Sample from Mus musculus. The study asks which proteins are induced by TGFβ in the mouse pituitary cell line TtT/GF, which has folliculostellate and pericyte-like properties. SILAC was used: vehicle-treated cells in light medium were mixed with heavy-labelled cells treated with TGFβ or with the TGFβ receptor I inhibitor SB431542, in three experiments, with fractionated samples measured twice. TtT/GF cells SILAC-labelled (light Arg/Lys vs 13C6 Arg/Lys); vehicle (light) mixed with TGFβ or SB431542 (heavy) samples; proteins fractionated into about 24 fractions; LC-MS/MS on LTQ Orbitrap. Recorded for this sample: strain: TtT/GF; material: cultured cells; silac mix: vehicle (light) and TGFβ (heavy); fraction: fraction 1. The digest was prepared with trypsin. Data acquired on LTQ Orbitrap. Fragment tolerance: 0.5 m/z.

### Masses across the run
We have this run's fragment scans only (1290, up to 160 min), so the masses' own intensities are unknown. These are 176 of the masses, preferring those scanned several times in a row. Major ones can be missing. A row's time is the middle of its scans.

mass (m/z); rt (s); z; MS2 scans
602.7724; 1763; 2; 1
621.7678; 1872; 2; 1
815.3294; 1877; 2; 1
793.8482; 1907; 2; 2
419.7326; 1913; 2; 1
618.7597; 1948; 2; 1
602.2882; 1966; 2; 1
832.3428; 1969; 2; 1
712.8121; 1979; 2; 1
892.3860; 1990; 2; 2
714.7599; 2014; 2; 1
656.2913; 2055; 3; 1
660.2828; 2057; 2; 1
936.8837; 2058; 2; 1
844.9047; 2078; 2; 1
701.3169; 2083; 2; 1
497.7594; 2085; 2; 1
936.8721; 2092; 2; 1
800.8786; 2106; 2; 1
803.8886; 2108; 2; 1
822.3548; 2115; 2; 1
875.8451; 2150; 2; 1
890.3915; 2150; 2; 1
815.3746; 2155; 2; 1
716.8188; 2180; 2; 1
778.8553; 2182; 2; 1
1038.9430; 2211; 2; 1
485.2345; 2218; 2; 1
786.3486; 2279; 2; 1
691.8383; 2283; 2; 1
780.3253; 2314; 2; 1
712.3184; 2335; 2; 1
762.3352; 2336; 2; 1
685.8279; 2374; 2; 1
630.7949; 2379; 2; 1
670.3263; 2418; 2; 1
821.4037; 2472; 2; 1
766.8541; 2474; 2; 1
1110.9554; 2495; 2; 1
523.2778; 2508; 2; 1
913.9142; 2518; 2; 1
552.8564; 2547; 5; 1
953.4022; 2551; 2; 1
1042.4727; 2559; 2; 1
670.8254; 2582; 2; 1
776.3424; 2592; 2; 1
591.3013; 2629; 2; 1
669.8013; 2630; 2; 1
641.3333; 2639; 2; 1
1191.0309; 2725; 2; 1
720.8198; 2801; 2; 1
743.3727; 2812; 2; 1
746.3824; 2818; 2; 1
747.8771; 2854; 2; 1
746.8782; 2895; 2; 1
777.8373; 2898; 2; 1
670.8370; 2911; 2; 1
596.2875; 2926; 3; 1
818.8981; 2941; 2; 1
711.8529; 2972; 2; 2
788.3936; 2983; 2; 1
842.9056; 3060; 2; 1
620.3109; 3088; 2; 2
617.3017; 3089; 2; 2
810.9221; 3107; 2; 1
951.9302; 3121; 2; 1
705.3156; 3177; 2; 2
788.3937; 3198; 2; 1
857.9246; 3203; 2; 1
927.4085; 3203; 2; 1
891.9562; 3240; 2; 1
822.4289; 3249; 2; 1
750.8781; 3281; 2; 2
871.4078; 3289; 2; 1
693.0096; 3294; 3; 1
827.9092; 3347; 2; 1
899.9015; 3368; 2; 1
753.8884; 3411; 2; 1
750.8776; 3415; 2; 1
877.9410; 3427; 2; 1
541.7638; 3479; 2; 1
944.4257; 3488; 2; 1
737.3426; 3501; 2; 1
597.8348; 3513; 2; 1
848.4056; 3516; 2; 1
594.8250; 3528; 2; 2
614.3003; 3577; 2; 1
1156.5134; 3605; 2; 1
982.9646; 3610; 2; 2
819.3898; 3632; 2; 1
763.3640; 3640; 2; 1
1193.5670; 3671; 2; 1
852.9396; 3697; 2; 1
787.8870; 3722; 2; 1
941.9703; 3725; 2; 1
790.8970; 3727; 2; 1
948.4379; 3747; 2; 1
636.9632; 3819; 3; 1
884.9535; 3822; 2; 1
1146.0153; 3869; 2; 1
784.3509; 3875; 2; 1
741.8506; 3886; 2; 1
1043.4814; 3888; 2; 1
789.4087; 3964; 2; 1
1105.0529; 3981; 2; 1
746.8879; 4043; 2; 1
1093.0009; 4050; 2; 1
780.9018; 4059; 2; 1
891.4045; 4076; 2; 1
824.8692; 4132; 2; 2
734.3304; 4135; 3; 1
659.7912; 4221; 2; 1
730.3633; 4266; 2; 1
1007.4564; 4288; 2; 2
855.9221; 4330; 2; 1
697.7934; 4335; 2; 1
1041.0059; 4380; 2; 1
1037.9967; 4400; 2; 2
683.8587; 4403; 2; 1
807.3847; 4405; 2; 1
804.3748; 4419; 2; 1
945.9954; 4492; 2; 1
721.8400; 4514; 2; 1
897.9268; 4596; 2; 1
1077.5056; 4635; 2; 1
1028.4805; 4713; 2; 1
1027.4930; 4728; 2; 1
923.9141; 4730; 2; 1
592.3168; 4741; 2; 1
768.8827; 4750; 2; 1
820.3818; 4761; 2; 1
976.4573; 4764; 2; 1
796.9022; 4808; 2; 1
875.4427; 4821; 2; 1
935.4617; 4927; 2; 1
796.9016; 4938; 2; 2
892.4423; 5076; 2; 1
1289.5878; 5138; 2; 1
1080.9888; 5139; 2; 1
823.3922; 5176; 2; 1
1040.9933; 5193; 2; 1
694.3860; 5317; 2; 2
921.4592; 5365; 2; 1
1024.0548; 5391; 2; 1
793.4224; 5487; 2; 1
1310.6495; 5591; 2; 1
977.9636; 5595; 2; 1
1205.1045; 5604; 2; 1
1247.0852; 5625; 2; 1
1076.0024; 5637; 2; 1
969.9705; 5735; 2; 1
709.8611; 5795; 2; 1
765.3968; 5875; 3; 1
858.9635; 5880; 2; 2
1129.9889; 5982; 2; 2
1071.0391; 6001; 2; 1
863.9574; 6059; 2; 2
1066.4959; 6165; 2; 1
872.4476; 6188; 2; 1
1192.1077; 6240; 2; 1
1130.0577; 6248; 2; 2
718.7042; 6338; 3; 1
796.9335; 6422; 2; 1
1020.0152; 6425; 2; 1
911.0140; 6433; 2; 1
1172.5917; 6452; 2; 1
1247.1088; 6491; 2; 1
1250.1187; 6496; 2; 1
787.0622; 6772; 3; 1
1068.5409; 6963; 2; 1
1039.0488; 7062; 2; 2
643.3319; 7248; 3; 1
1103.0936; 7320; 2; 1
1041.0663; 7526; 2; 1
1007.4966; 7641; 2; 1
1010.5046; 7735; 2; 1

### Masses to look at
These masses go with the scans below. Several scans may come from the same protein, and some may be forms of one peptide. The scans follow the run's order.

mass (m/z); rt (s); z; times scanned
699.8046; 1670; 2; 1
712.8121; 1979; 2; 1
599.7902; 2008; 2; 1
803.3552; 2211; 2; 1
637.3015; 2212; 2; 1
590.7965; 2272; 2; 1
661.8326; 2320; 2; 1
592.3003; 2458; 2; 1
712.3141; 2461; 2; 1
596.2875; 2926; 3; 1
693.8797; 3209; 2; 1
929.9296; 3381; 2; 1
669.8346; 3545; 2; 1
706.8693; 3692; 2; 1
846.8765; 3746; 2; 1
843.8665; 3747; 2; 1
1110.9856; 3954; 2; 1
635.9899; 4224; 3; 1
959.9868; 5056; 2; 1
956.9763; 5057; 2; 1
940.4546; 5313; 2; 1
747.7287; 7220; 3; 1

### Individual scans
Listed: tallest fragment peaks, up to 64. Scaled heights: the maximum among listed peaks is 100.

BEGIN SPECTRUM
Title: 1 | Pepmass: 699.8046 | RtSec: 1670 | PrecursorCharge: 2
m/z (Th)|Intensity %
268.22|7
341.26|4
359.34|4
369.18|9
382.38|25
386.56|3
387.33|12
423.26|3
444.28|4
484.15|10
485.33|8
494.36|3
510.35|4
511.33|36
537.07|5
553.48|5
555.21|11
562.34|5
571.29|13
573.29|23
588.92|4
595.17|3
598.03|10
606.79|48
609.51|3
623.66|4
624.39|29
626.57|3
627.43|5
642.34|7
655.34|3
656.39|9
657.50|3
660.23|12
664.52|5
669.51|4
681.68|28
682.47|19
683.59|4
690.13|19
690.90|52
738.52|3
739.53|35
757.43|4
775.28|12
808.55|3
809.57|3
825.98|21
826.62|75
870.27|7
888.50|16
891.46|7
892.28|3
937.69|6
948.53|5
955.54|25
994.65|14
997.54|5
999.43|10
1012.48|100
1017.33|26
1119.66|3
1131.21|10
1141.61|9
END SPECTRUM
Top hit: ADAEGESDLENSR(+6) - very high, 99%
Source protein: Talin-1 (Tln1, P26039)
Fragment assignments:
* 268.22 = y2
* 359.34 = a4
* 369.18 = b4-H2O
* 382.38 = y3
* 387.33 = b4
* 444.28 = b5
* 494.36 = y4-NH3
* 511.33 = y4
* 555.21 = b6-H2O
* 571.29 = y10++
* 573.29 = b6
* 598.03 = y11-H2O++
* 606.79 = y11++
* 624.39 = y5
* 642.34 = b7-H2O
* 660.23 = b7
* 664.52 = y12++
* 690.90 = p-H2O++
* 739.53 = y6
* 757.43 = b8-H2O
* 775.28 = b8
* 808.55 = y7-H2O
* 809.57 = y7-NH3
* 826.62 = y7
* 888.50 = b9
* 955.54 = y8
* 999.43 = b10-H2O
* 1012.48 = y9
* 1017.33 = b10
* 1141.61 = y10

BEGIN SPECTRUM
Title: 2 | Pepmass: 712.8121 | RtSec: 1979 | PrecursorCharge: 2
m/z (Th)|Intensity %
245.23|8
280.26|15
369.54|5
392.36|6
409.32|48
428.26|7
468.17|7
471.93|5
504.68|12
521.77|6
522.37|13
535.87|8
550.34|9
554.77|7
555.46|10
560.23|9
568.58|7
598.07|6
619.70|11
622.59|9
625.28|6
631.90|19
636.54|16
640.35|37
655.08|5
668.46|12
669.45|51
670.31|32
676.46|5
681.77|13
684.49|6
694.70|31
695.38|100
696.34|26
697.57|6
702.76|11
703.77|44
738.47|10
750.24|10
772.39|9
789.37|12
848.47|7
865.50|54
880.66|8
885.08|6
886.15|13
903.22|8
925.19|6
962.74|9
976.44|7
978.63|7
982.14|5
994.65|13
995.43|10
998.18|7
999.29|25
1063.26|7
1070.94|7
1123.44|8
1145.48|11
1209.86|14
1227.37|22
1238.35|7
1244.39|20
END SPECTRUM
Top hit: GEDEEDNNLEVR(+6) - very high, 99%
Source protein: Dolichyl-diphosphooligosaccharide--protein glycosyltransferase subunit 1 (Rpn1, Q91YQ5)
Fragment assignments:
* 280.26 = y2
* 392.36 = y3-NH3
* 409.32 = y3
* 522.37 = y4
* 560.23 = b5
* 636.54 = y5
* 684.49 = y11++
* 703.77 = p-H2O++
* 789.37 = b7
* 848.47 = y7-NH3
* 865.50 = y7
* 903.22 = b8
* 976.44 = y8-H2O
* 994.65 = y8
* 1123.44 = y9
* 1145.48 = b10

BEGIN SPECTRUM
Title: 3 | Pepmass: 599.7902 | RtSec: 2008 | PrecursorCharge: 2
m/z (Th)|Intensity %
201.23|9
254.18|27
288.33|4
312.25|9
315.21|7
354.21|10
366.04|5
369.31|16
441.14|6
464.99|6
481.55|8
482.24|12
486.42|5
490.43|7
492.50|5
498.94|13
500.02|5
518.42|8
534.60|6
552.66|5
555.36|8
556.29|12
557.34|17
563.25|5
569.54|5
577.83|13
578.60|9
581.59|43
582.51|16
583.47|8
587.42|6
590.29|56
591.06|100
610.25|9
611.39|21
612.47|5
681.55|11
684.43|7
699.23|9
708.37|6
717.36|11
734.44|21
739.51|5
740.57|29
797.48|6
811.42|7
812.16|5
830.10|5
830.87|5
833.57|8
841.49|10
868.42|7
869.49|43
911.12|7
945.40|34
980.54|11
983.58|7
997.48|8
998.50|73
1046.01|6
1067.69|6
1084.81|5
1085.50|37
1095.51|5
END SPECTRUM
Top hit: ISEEEELDTK(+6) - very high, 99%
Source protein: Astrocytic phosphoprotein PEA-15 (Pea15, Q62048)
Fragment assignments:
* 201.23 = b2
* 254.18 = y2
* 312.25 = b3-H2O
* 369.31 = y3
* 482.24 = y4
* 591.06 = p-H2O++
* 611.39 = y5
* 612.47 = y5 M+1
* 699.23 = b6-H2O
* 717.36 = b6
* 740.57 = y6
* 869.49 = y7
* 945.40 = b8
* 980.54 = y8-H2O
* 998.50 = y8
* 1085.50 = y9

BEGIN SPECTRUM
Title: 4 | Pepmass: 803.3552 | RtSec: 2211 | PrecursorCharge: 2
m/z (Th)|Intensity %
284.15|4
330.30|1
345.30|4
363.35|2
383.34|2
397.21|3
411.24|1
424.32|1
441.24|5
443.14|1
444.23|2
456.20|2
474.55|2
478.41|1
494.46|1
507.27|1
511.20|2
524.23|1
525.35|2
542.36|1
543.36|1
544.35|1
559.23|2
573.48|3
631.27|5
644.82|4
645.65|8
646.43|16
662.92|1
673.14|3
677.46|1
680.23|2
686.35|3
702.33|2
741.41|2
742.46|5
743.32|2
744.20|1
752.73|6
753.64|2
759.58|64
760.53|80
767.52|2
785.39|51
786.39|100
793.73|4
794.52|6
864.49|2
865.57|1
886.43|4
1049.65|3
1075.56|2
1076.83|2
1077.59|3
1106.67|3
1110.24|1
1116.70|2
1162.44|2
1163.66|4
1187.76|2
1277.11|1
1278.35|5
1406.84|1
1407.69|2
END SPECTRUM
Top hit: TPEDGGYTC(cam)EITEK(+6) - very high, 99%
Source protein: Microtubule-associated protein 1B (Map1b, P14873)
Fragment assignments:
* 573.48 = y10-H2O++
* 702.33 = b7-H2O
* 785.39 = y6
* 794.52 = p-H2O++
* 886.43 = y7
* 1049.65 = y8
* 1106.67 = y9
* 1163.66 = y10

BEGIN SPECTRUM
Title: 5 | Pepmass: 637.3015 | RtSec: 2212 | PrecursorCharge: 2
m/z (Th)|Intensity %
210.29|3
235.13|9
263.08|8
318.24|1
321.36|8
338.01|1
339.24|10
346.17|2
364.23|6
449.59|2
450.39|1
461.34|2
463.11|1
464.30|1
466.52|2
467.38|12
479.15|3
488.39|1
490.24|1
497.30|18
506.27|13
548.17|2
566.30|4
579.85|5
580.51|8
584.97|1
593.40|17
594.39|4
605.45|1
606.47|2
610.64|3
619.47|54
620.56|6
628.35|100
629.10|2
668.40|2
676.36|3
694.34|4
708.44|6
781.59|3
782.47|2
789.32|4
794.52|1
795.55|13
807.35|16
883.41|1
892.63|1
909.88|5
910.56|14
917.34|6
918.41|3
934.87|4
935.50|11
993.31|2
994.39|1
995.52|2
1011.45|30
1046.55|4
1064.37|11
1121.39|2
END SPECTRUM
Top hit: DFTDSQLQEGK(+6) - very high, 99%
Source protein: Transgelin (Tagln, P37804)
Fragment assignments:
* 210.29 = y2
* 235.13 = a2
* 263.08 = b2
* 321.36 = y3-H2O
* 339.24 = y3
* 364.23 = b3
* 467.38 = y4
* 479.15 = b4
* 497.30 = y9-H2O++
* 506.27 = y9++
* 566.30 = b5
* 579.85 = y10++
* 580.51 = y5
* 628.35 = p-H2O++
* 676.36 = b6-H2O
* 694.34 = b6
* 708.44 = y6
* 789.32 = b7-H2O
* 795.55 = y7
* 807.35 = b7
* 910.56 = y8
* 917.34 = b8-H2O
* 935.50 = b8
* 1011.45 = y9
* 1046.55 = b9-H2O
* 1064.37 = b9
* 1121.39 = b10

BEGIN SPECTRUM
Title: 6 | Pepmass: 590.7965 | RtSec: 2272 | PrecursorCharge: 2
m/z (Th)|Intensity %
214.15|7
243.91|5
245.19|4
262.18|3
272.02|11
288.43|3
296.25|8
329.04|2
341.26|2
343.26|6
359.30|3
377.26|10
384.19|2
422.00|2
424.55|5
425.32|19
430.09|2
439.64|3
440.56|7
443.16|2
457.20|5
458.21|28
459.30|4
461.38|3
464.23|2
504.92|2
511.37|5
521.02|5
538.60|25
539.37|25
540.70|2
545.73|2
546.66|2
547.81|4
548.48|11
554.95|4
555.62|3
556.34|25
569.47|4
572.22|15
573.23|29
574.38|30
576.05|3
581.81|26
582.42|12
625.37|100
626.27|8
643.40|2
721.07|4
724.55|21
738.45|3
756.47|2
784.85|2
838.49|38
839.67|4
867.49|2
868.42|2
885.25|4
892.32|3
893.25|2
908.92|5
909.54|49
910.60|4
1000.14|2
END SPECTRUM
Top hit: DGVANVSIEDR(+6) - very high, 99%
Source protein: Superoxide dismutase [Cu-Zn] (Sod1, P08228)
Fragment assignments:
* 272.02 = b3
* 296.25 = y2
* 343.26 = b4
* 425.32 = y3
* 457.20 = b5
* 539.37 = b6-NH3
* 556.34 = b6
* 581.81 = p-H2O++
* 625.37 = y5
* 643.40 = b7
* 724.55 = y6
* 738.45 = b8-H2O
* 756.47 = b8
* 838.49 = y7
* 839.67 = y7 M+1
* 867.49 = b9-H2O
* 868.42 = b9-NH3
* 909.54 = y8
* 910.60 = y8 M+1

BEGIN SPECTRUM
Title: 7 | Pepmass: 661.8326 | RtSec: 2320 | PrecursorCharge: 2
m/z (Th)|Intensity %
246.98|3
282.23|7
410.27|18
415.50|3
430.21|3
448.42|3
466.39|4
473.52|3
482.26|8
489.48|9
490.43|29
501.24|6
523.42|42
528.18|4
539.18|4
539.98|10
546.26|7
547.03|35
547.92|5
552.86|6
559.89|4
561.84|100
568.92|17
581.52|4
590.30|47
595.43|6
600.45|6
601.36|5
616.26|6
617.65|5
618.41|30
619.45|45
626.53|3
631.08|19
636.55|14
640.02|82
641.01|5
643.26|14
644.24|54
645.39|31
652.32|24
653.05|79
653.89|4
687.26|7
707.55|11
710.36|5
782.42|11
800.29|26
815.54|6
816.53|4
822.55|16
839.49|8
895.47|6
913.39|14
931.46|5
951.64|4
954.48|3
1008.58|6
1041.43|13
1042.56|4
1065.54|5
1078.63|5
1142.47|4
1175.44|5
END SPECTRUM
Top hit: ADAGGEDAILQTR(+6) - very high, 99%
Source protein: Ubiquitin-like-conjugating enzyme ATG3 (Atg3, Q9CPX6)
Fragment assignments:
* 282.23 = y2
* 410.27 = y3
* 501.24 = b6
* 523.42 = y4
* 568.92 = y11++
* 616.26 = b7
* 618.41 = y5-H2O
* 619.45 = y5-NH3
* 626.53 = y12++
* 636.55 = y5
* 653.05 = p-H2O++
* 687.26 = b8
* 707.55 = y6
* 782.42 = b9-H2O
* 800.29 = b9
* 822.55 = y7
* 895.47 = b10-H2O
* 913.39 = b10
* 951.64 = y8
* 1008.58 = y9
* 1041.43 = b11
* 1042.56 = b11 M+1
* 1065.54 = y10
* 1142.47 = b12

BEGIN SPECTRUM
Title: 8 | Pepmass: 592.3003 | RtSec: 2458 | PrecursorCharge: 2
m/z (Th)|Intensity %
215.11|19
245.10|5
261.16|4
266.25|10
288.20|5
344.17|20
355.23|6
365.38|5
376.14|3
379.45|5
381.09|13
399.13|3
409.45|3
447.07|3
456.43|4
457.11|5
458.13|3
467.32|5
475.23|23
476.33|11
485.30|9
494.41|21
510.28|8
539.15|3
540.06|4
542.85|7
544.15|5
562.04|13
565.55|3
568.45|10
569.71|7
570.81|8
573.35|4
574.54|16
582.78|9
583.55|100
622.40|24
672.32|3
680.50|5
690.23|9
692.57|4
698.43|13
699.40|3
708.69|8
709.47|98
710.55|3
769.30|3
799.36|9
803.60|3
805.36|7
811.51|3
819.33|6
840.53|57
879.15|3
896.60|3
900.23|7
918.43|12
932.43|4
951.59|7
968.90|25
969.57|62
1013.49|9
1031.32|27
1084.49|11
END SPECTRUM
Top hit: VDEMSQDIIK(+6) - very high, 99%
Source protein: Eukaryotic translation initiation factor 3 subunit H (Eif3h, Q91WK2)
Fragment assignments:
* 215.11 = b2
* 266.25 = y2
* 344.17 = b3
* 355.23 = y6++
* 379.45 = y3
* 457.11 = b4-H2O
* 475.23 = b4
* 485.30 = y8++
* 494.41 = y4
* 542.85 = y9++
* 544.15 = b5-H2O
* 583.55 = p-H2O++
* 622.40 = y5
* 672.32 = b6-H2O
* 690.23 = b6
* 709.47 = y6
* 710.55 = y6 M+1
* 805.36 = b7
* 840.53 = y7
* 918.43 = b8
* 951.59 = y8-H2O
* 969.57 = y8
* 1013.49 = b9-H2O
* 1084.49 = y9

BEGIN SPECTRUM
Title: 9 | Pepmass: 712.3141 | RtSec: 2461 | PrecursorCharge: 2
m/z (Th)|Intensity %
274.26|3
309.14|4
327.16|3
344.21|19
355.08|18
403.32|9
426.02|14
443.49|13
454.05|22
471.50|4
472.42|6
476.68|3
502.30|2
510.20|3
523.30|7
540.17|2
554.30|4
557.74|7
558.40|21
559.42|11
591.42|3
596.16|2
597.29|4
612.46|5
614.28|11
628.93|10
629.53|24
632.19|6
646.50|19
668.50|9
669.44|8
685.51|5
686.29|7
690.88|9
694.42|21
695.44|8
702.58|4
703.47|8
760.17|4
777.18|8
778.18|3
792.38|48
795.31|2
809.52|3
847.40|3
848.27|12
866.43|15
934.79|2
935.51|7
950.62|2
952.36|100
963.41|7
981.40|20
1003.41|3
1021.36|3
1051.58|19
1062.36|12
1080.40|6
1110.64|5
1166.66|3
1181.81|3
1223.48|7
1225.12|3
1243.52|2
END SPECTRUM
Top hit: EAGDVC(cam)YADVYR(+6) - very high, 99%
Source protein: Serine/arginine-rich splicing factor 1 (Srsf1, Q6PDM2)
Fragment assignments:
* 327.16 = y2-NH3
* 344.21 = y2
* 355.08 = b4-H2O
* 443.49 = y3
* 454.05 = b5-H2O
* 472.42 = b5
* 558.40 = y4
* 614.28 = b6-H2O
* 629.53 = y5
* 632.19 = b6
* 703.47 = p-H2O++
* 777.18 = b7-H2O
* 778.18 = b7-H2O M+1
* 792.38 = y6
* 795.31 = b7
* 848.27 = b8-H2O
* 866.43 = b8
* 935.51 = y7-NH3
* 952.36 = y7
* 963.41 = b9-H2O
* 981.40 = b9
* 1051.58 = y8
* 1062.36 = b10-H2O
* 1080.40 = b10
* 1166.66 = y9
* 1223.48 = y10
* 1243.52 = b11

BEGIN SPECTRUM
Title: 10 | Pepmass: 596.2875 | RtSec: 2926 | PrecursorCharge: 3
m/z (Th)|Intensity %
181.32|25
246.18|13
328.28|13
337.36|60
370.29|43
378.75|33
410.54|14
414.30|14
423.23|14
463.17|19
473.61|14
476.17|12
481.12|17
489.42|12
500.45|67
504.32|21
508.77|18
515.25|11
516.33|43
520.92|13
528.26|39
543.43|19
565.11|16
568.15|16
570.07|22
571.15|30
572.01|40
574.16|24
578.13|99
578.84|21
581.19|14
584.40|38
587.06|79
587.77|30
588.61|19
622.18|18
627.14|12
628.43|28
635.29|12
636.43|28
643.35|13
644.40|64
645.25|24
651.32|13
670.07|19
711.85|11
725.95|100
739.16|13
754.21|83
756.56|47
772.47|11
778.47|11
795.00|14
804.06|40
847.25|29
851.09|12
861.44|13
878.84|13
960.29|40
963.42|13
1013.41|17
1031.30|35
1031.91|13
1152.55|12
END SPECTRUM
Top hit: VDATEESDLAQQYGVR(+6) - very high, 99%
Source protein: Protein disulfide-isomerase (P4hb, P09103)
Fragment assignments:
* 181.32 = y1
* 337.36 = y3
* 378.75 = y6++
* 414.30 = y7++
* 481.12 = b9++
* 500.45 = y4
* 516.33 = b5 or b10++
* 528.26 = y9++
* 572.01 = y10++
* 628.43 = y5
* 636.43 = y11++
* 644.40 = b12++
* 725.95 = b13++
* 754.21 = b14++
* 756.56 = y6
* 795.00 = b15-H2O++
* 804.06 = b15++
* 847.25 = b8

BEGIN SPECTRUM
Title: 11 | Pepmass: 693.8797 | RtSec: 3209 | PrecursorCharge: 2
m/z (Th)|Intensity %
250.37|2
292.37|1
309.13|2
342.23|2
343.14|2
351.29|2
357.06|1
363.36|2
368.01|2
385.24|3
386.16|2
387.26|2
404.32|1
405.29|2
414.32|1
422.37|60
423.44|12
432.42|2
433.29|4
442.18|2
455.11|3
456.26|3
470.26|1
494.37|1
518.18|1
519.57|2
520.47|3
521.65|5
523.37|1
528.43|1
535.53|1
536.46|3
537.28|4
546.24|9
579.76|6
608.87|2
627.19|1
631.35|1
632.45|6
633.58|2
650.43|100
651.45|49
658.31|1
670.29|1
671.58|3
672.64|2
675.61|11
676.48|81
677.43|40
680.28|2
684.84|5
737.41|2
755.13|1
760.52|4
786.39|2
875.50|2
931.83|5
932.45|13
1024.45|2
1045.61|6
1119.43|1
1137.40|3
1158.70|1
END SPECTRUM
Top hit: EVLLGDAGPGDLPK(+6) - high, 90%
Source protein: Acetyl-coenzyme A transporter 1 (Slc33a1, Q99J27)
Fragment assignments:
* 250.37 = y2
* 342.23 = b3
* 455.11 = b4
* 579.76 = y12++
* 632.45 = y6
* 633.58 = y6 M+1
* 671.58 = y7-H2O
* 680.28 = b7-H2O
* 684.84 = p-H2O++
* 760.52 = y8
* 875.50 = y9
* 932.45 = y10
* 1024.45 = b11
* 1045.61 = y11
* 1137.40 = b12

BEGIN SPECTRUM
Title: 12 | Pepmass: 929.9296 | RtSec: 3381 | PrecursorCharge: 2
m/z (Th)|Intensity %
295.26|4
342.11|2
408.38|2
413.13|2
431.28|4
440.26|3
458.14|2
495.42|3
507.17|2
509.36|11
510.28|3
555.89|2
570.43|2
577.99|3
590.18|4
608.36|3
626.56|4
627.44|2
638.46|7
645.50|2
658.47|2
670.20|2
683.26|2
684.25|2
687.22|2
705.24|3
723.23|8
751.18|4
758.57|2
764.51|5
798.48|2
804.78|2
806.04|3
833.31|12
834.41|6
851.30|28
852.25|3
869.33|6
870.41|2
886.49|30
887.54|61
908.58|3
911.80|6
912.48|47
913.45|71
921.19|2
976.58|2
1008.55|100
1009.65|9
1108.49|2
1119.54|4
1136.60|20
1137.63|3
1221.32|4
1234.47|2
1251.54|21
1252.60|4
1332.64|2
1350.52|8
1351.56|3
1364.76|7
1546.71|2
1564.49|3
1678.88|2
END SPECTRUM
Top hit: TDDYLDQPC(cam)LETINR(+6) - very high, 99%
Source protein: Rab GDP dissociation inhibitor alpha (Gdi1, P50396)
Fragment assignments:
* 295.26 = y2
* 408.38 = y3
* 509.36 = y4
* 510.28 = y4 M+1
* 590.18 = b5-H2O
* 608.36 = b5
* 626.56 = y10++
* 638.46 = y5
* 705.24 = b6-H2O
* 723.23 = b6
* 764.51 = y12++
* 833.31 = b7-H2O
* 851.30 = b7
* 852.25 = b7 M+1
* 1008.55 = y8
* 1009.65 = y8 M+1
* 1108.49 = b9
* 1119.54 = y9-NH3
* 1136.60 = y9
* 1137.63 = y9 M+1
* 1234.47 = y10-NH3
* 1251.54 = y10
* 1252.60 = y10 M+1
* 1332.64 = b11-H2O
* 1350.52 = b11
* 1351.56 = b11 M+1
* 1364.76 = y11
* 1546.71 = b13-H2O
* 1678.88 = b14

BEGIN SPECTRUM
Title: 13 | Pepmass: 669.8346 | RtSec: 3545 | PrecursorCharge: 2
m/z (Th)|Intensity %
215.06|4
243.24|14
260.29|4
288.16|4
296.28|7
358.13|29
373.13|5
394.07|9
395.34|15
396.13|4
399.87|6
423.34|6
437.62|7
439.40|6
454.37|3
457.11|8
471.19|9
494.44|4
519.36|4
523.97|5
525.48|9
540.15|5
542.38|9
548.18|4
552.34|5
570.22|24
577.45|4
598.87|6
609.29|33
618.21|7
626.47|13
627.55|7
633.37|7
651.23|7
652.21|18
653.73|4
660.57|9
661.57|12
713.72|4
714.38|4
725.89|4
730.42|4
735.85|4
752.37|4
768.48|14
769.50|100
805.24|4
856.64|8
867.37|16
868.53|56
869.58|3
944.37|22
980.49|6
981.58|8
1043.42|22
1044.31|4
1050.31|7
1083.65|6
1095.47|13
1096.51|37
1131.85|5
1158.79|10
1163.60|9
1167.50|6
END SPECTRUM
Top hit: LEDLVC(cam)DVVDR(+6) - very high, 99%
Source protein: Asparagine--tRNA ligase, cytoplasmic (Nars1, Q8BP47)
Fragment assignments:
* 215.06 = a2
* 243.24 = b2
* 358.13 = b3
* 395.34 = y3
* 471.19 = b4
* 494.44 = y4
* 542.38 = a5
* 552.34 = b5-H2O
* 570.22 = b5
* 609.29 = y5
* 660.57 = p-H2O++
* 730.42 = b6
* 752.37 = y6-NH3
* 769.50 = y6
* 868.53 = y7
* 869.58 = y7 M+1
* 944.37 = b8
* 981.58 = y8
* 1043.42 = b9
* 1044.31 = b9 M+1
* 1096.51 = y9

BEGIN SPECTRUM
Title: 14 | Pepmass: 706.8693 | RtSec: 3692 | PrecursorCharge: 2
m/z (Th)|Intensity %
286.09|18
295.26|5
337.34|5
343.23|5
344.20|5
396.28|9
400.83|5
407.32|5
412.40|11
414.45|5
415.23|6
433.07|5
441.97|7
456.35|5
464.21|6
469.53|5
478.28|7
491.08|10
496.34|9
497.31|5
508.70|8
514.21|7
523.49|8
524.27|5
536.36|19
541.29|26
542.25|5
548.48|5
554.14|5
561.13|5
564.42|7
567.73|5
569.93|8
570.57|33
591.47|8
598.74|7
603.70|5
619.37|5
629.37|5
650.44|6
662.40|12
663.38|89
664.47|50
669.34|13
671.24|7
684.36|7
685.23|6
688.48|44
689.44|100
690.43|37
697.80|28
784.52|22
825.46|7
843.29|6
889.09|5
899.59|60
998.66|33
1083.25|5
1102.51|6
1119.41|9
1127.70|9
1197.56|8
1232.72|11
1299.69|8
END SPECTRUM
Top hit: LGDEVDDVYLIR(+6) - very high, 99%
Source protein: G-rich sequence factor 1 (Grsf1, Q8C5Q4)
Fragment assignments:
* 286.09 = b3
* 407.32 = y3
* 415.23 = b4
* 491.08 = y8-H2O++
* 496.34 = b5-H2O
* 514.21 = b5
* 564.42 = y9++
* 570.57 = y4
* 629.37 = b6
* 650.44 = y11++
* 669.34 = y5
* 697.80 = p-H2O++
* 784.52 = y6
* 825.46 = b8-H2O
* 899.59 = y7
* 998.66 = y8
* 1127.70 = y9
* 1232.72 = b11
* 1299.69 = y11

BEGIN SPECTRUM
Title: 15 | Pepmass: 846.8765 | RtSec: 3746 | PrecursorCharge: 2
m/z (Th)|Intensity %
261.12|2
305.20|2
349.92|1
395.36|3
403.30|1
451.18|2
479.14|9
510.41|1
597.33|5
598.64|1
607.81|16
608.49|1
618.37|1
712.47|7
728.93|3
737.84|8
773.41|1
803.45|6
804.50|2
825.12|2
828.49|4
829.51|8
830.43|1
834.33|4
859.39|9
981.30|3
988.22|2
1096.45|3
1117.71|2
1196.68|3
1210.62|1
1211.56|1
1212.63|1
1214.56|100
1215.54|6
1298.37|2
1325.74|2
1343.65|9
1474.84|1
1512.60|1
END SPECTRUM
Top hit: FAMEPEEFDSDTLR(+6) - very high, 99%
Source protein: Protein disulfide-isomerase A4 (Pdia4, P08003)
Fragment assignments:
* 395.36 = y3
* 479.14 = b4
* 597.33 = y5
* 607.81 = y10++
* 712.47 = y6
* 728.93 = y12-H2O++
* 737.84 = y12++
* 834.33 = b7
* 859.39 = y7
* 981.30 = b8
* 1096.45 = b9
* 1196.68 = y10-H2O
* 1214.56 = y10
* 1215.54 = y10 M+1
* 1343.65 = y11
* 1512.60 = b13

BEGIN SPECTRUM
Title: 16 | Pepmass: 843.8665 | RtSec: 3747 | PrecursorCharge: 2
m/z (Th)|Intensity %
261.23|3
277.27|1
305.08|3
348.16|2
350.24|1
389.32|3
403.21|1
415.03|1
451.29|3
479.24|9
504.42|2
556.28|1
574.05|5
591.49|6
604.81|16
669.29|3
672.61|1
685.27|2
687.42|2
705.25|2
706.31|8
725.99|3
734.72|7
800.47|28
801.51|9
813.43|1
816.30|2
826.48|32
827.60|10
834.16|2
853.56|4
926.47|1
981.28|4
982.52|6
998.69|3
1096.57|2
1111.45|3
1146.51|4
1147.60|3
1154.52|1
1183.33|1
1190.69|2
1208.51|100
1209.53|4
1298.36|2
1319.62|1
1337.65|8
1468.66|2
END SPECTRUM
Against scan 15, this peptide measures about 6.02 Da lighter. The peaks in common include scan 15's b4, b8 and b9. Moved by the same mass: that scan's y3 to 389.32, y5 to 591.49, y6 to 706.31, y7 to 853.56, y10 to 1208.51.
Top hit: FAMEPEEFDSDTLR - very high, 99%
Source protein: Protein disulfide-isomerase A4 (Pdia4, P08003)
Fragment assignments:
* 389.32 = y3
* 451.29 = a4
* 479.24 = b4
* 504.42 = y4
* 591.49 = y5
* 604.81 = y10++
* 669.29 = y11++
* 706.31 = y6
* 725.99 = y12-H2O++
* 816.30 = b7-H2O
* 853.56 = y7
* 981.28 = b8
* 982.52 = y8
* 1096.57 = b9
* 1111.45 = y9
* 1208.51 = y10
* 1209.53 = y10 M+1
* 1337.65 = y11
* 1468.66 = y12

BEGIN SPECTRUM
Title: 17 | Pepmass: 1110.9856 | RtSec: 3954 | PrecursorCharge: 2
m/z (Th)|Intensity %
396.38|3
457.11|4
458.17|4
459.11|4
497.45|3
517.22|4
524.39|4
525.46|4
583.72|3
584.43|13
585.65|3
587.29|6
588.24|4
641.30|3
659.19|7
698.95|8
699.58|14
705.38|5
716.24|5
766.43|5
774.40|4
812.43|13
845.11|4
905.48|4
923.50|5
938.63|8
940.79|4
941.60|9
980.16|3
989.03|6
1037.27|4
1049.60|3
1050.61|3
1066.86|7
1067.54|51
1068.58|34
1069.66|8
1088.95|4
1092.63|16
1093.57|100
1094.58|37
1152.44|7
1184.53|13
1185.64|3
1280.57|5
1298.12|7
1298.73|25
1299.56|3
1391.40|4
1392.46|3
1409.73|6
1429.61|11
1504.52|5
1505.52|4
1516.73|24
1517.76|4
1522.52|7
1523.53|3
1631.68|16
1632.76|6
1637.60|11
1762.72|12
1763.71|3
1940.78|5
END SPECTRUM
Top hit: LMTIMDSMNDQELDSTDGAK(+6) - very high, 99%
Source protein: Signal recognition particle subunit SRP54 (Srp54, P14576)
Fragment assignments:
* 396.38 = y4
* 459.11 = b4
* 497.45 = y5
* 584.43 = y6
* 699.58 = y7
* 705.38 = b6
* 774.40 = b7-H2O
* 812.43 = y8
* 905.48 = b8-H2O
* 938.63 = y17++
* 941.60 = y9
* 989.03 = y18++
* 1037.27 = b9
* 1152.44 = b10
* 1184.53 = y11
* 1185.64 = y11 M+1
* 1298.73 = y12
* 1299.56 = y12 M+1
* 1409.73 = b12
* 1429.61 = y13
* 1504.52 = b13-H2O
* 1516.73 = y14
* 1517.76 = y14 M+1
* 1522.52 = b13
* 1523.53 = b13 M+1
* 1631.68 = y15
* 1632.76 = y15 M+1
* 1637.60 = b14
* 1762.72 = y16
* 1763.71 = y16 M+1
* 1940.78 = b17

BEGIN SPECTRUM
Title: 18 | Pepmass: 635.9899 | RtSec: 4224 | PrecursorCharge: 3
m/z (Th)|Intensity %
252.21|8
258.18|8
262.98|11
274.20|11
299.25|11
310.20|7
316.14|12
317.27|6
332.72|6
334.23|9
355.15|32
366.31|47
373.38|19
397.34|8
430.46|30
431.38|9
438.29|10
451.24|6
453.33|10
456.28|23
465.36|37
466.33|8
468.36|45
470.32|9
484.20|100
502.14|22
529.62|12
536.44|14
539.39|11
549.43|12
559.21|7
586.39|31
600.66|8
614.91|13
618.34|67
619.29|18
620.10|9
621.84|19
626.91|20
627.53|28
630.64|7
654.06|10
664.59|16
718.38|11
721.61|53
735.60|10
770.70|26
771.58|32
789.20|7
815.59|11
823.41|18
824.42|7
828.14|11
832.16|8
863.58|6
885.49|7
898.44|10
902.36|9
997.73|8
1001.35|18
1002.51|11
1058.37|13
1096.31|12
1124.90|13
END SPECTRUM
Top hit: NEEDATELVGLAQAVNAR(+6) - very high, 99%
Source protein: Ubiquitin-like modifier-activating enzyme 1 (Uba1, Q02053)
Fragment assignments:
* 252.21 = y2
* 332.72 = y6++
* 355.15 = b3-H2O
* 366.31 = y3
* 373.38 = b3
* 453.33 = y9++
* 465.36 = y4
* 466.33 = y4 M+1
* 470.32 = b4-H2O
* 536.44 = y5
* 559.21 = b5
* 586.39 = b11++
* 621.84 = b12++
* 664.59 = y6
* 718.38 = y7-NH3
* 721.61 = b14++
* 735.60 = y7
* 789.20 = b7
* 828.14 = b16++
* 832.16 = y16++
* 863.58 = b17++
* 885.49 = b8-NH3
* 902.36 = b8
* 1001.35 = b9
* 1002.51 = b9 M+1
* 1058.37 = b10

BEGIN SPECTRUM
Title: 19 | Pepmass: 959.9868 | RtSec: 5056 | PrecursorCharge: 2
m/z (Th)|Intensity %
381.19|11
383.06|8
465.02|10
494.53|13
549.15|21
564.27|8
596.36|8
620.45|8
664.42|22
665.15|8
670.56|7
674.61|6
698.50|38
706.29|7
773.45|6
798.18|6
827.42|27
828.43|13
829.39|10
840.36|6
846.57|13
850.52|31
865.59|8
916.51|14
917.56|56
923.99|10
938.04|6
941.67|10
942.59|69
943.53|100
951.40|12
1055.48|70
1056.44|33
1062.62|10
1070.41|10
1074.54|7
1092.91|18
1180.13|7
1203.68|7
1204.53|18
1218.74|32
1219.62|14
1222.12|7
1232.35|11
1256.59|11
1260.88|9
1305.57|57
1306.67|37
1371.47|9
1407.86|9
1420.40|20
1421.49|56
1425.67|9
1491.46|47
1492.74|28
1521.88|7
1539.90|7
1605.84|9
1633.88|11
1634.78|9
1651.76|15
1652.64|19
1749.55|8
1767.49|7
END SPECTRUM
Top hit: LGGSLADSYLDEGFLLDK(+6) - very high, 99%
Source protein: T-complex protein 1 subunit beta (Cct2, P80314)
Fragment assignments:
* 381.19 = y3
* 494.53 = y4
* 596.36 = b7-H2O
* 698.50 = y6
* 827.42 = y7
* 828.43 = y7 M+1
* 846.57 = y15++
* 942.59 = y8
* 1055.48 = y9
* 1056.44 = y9 M+1
* 1074.54 = b11-H2O
* 1203.68 = b12-H2O
* 1218.74 = y10
* 1219.62 = y10 M+1
* 1305.57 = y11
* 1306.67 = y11 M+1
* 1425.67 = b14
* 1491.46 = y13
* 1633.88 = b16-H2O
* 1634.78 = b16-H2O M+1
* 1651.76 = b16
* 1652.64 = b16 M+1

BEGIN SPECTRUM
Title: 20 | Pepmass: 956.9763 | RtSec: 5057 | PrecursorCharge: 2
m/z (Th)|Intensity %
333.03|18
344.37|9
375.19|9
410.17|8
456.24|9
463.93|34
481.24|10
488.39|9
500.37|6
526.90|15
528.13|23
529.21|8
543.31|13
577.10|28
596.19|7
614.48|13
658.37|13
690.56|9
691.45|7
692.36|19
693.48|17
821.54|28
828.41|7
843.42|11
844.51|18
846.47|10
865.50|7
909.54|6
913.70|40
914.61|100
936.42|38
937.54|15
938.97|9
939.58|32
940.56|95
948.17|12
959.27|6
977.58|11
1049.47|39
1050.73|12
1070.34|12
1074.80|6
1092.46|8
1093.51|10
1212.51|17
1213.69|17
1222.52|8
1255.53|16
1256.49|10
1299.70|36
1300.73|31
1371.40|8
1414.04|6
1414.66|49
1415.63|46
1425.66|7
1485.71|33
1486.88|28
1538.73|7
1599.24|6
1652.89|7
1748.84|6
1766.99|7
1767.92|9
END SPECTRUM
Compared with scan 19, this peptide measures about 6.02 Da lighter. Shared peaks include scan 19's b14. Shifted by that mass: scan 19's y3 to 375.19, y4 to 488.39, y6 to 692.36, y7 to 821.54, y8 to 936.42.
Top hit: LGGSLADSYLDEGFLLDK - very high, 99%
Source protein: T-complex protein 1 subunit beta (Cct2, P80314)
Fragment assignments:
* 375.19 = y3
* 410.17 = b5-H2O
* 481.24 = b6-H2O
* 488.39 = y4
* 596.19 = b7-H2O
* 614.48 = b7
* 692.36 = y6
* 821.54 = y7
* 843.42 = y15++
* 846.47 = b9-H2O
* 936.42 = y8
* 937.54 = y8 M+1
* 948.17 = p-H2O++
* 977.58 = b10
* 1049.47 = y9
* 1092.46 = b11
* 1212.51 = y10
* 1299.70 = y11
* 1300.73 = y11 M+1
* 1414.66 = y12
* 1415.63 = y12 M+1
* 1425.66 = b14
* 1485.71 = y13
* 1486.88 = y13 M+1
* 1538.73 = b15
* 1748.84 = b17-H2O
* 1766.99 = b17

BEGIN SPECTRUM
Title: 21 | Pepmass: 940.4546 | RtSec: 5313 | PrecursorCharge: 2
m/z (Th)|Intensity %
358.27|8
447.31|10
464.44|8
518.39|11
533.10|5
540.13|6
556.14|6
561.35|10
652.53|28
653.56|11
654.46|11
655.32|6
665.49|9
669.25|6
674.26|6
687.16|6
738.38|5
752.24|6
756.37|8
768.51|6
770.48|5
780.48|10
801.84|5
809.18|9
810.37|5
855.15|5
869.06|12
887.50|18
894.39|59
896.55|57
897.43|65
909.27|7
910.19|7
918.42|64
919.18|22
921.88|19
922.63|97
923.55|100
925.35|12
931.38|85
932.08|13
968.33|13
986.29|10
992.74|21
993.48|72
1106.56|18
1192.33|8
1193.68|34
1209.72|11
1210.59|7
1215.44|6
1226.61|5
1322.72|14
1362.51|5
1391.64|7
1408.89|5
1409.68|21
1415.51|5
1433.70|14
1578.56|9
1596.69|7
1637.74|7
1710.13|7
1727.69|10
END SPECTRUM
Top hit: LEDLSESIVNDFAYMK(+6) - very high, 99%
Source protein: Transmembrane emp24 domain-containing protein 10 (Tmed10, Q9D1D4)
Fragment assignments:
* 358.27 = b3
* 447.31 = y3
* 518.39 = y4
* 665.49 = y5
* 669.25 = b6-H2O
* 756.37 = b7-H2O
* 780.48 = y6
* 887.50 = b8
* 894.39 = y7
* 931.38 = p-H2O++
* 993.48 = y8
* 1106.56 = y9
* 1193.68 = y10
* 1322.72 = y11
* 1391.64 = y12-H2O
* 1409.68 = y12
* 1433.70 = b13
* 1596.69 = b14
* 1637.74 = y14
* 1727.69 = b15

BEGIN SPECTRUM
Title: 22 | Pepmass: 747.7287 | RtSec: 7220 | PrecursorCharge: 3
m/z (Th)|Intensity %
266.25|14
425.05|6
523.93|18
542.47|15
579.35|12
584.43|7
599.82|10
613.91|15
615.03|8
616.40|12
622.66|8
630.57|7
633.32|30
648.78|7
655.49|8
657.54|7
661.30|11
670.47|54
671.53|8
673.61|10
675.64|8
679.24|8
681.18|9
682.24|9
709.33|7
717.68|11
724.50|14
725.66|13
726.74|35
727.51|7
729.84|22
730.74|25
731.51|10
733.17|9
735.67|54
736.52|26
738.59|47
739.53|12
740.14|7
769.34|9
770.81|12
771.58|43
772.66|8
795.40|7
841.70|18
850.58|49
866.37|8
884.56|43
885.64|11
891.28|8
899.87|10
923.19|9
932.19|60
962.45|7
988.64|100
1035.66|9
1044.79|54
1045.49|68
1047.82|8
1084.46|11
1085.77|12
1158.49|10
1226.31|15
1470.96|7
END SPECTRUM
Top hit: ELEAVC(cam)QDVLSLLDNYLIK(+6) - very high, 99%
Source protein: 14-3-3 protein gamma (Ywhag, P61982)
Fragment assignments:
* 266.25 = y2
* 542.47 = y4 or b5
* 579.35 = b10++
* 599.82 = y10++
* 613.91 = b11-H2O++
* 670.47 = b12-H2O++
* 735.67 = b13++
* 770.81 = y13++
* 771.58 = y6
* 772.66 = y6 M+1
* 841.70 = b15-H2O++ or y14-H2O++
* 850.58 = y14++ or b15++
* 884.56 = y7
* 885.64 = y7 M+1
* 891.28 = y15-H2O++
* 923.19 = b16-H2O++
* 932.19 = b16++
* 988.64 = b17++
* 1045.49 = b18++
* 1047.82 = y18-H2O++
* 1470.96 = b13

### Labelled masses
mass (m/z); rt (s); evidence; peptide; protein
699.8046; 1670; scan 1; ADAEGESDLENSR(+6); Tln1
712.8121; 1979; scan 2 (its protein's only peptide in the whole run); GEDEEDNNLEVR(+6); Rpn1 (rests on one peptide)
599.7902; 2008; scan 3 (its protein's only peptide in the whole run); ISEEEELDTK(+6); Pea15 (rests on one peptide)
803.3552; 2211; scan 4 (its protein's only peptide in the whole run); TPEDGGYTC(cam)EITEK(+6); Map1b (rests on one peptide)
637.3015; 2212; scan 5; DFTDSQLQEGK(+6); Tagln
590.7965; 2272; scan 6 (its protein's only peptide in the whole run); DGVANVSIEDR(+6); Sod1 (rests on one peptide)
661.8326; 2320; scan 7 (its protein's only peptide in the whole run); ADAGGEDAILQTR(+6); Atg3 (rests on one peptide)
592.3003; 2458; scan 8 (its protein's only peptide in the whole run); VDEMSQDIIK(+6); Eif3h (rests on one peptide)
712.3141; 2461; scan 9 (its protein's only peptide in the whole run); EAGDVC(cam)YADVYR(+6); Srsf1 (rests on one peptide)
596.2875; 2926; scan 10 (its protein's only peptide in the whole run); VDATEESDLAQQYGVR(+6); P4hb (rests on one peptide)
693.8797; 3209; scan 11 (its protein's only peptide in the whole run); EVLLGDAGPGDLPK(+6); Slc33a1 (rests on one peptide)
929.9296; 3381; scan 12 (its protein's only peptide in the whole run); TDDYLDQPC(cam)LETINR(+6); Gdi1 (rests on one peptide)
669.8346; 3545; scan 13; LEDLVC(cam)DVVDR(+6); Nars1
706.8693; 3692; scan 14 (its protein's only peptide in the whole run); LGDEVDDVYLIR(+6); Grsf1 (rests on one peptide)
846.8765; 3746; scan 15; FAMEPEEFDSDTLR(+6); Pdia4
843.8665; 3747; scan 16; FAMEPEEFDSDTLR; Pdia4
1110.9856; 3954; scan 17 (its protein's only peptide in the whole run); LMTIMDSMNDQELDSTDGAK(+6); Srp54 (rests on one peptide)
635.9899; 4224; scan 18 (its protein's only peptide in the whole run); NEEDATELVGLAQAVNAR(+6); Uba1 (rests on one peptide)
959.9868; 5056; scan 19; LGGSLADSYLDEGFLLDK(+6); Cct2
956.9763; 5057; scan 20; LGGSLADSYLDEGFLLDK; Cct2
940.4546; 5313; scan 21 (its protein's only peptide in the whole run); LEDLSESIVNDFAYMK(+6); Tmed10 (rests on one peptide)
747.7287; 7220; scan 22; ELEAVC(cam)QDVLSLLDNYLIK(+6); Ywhag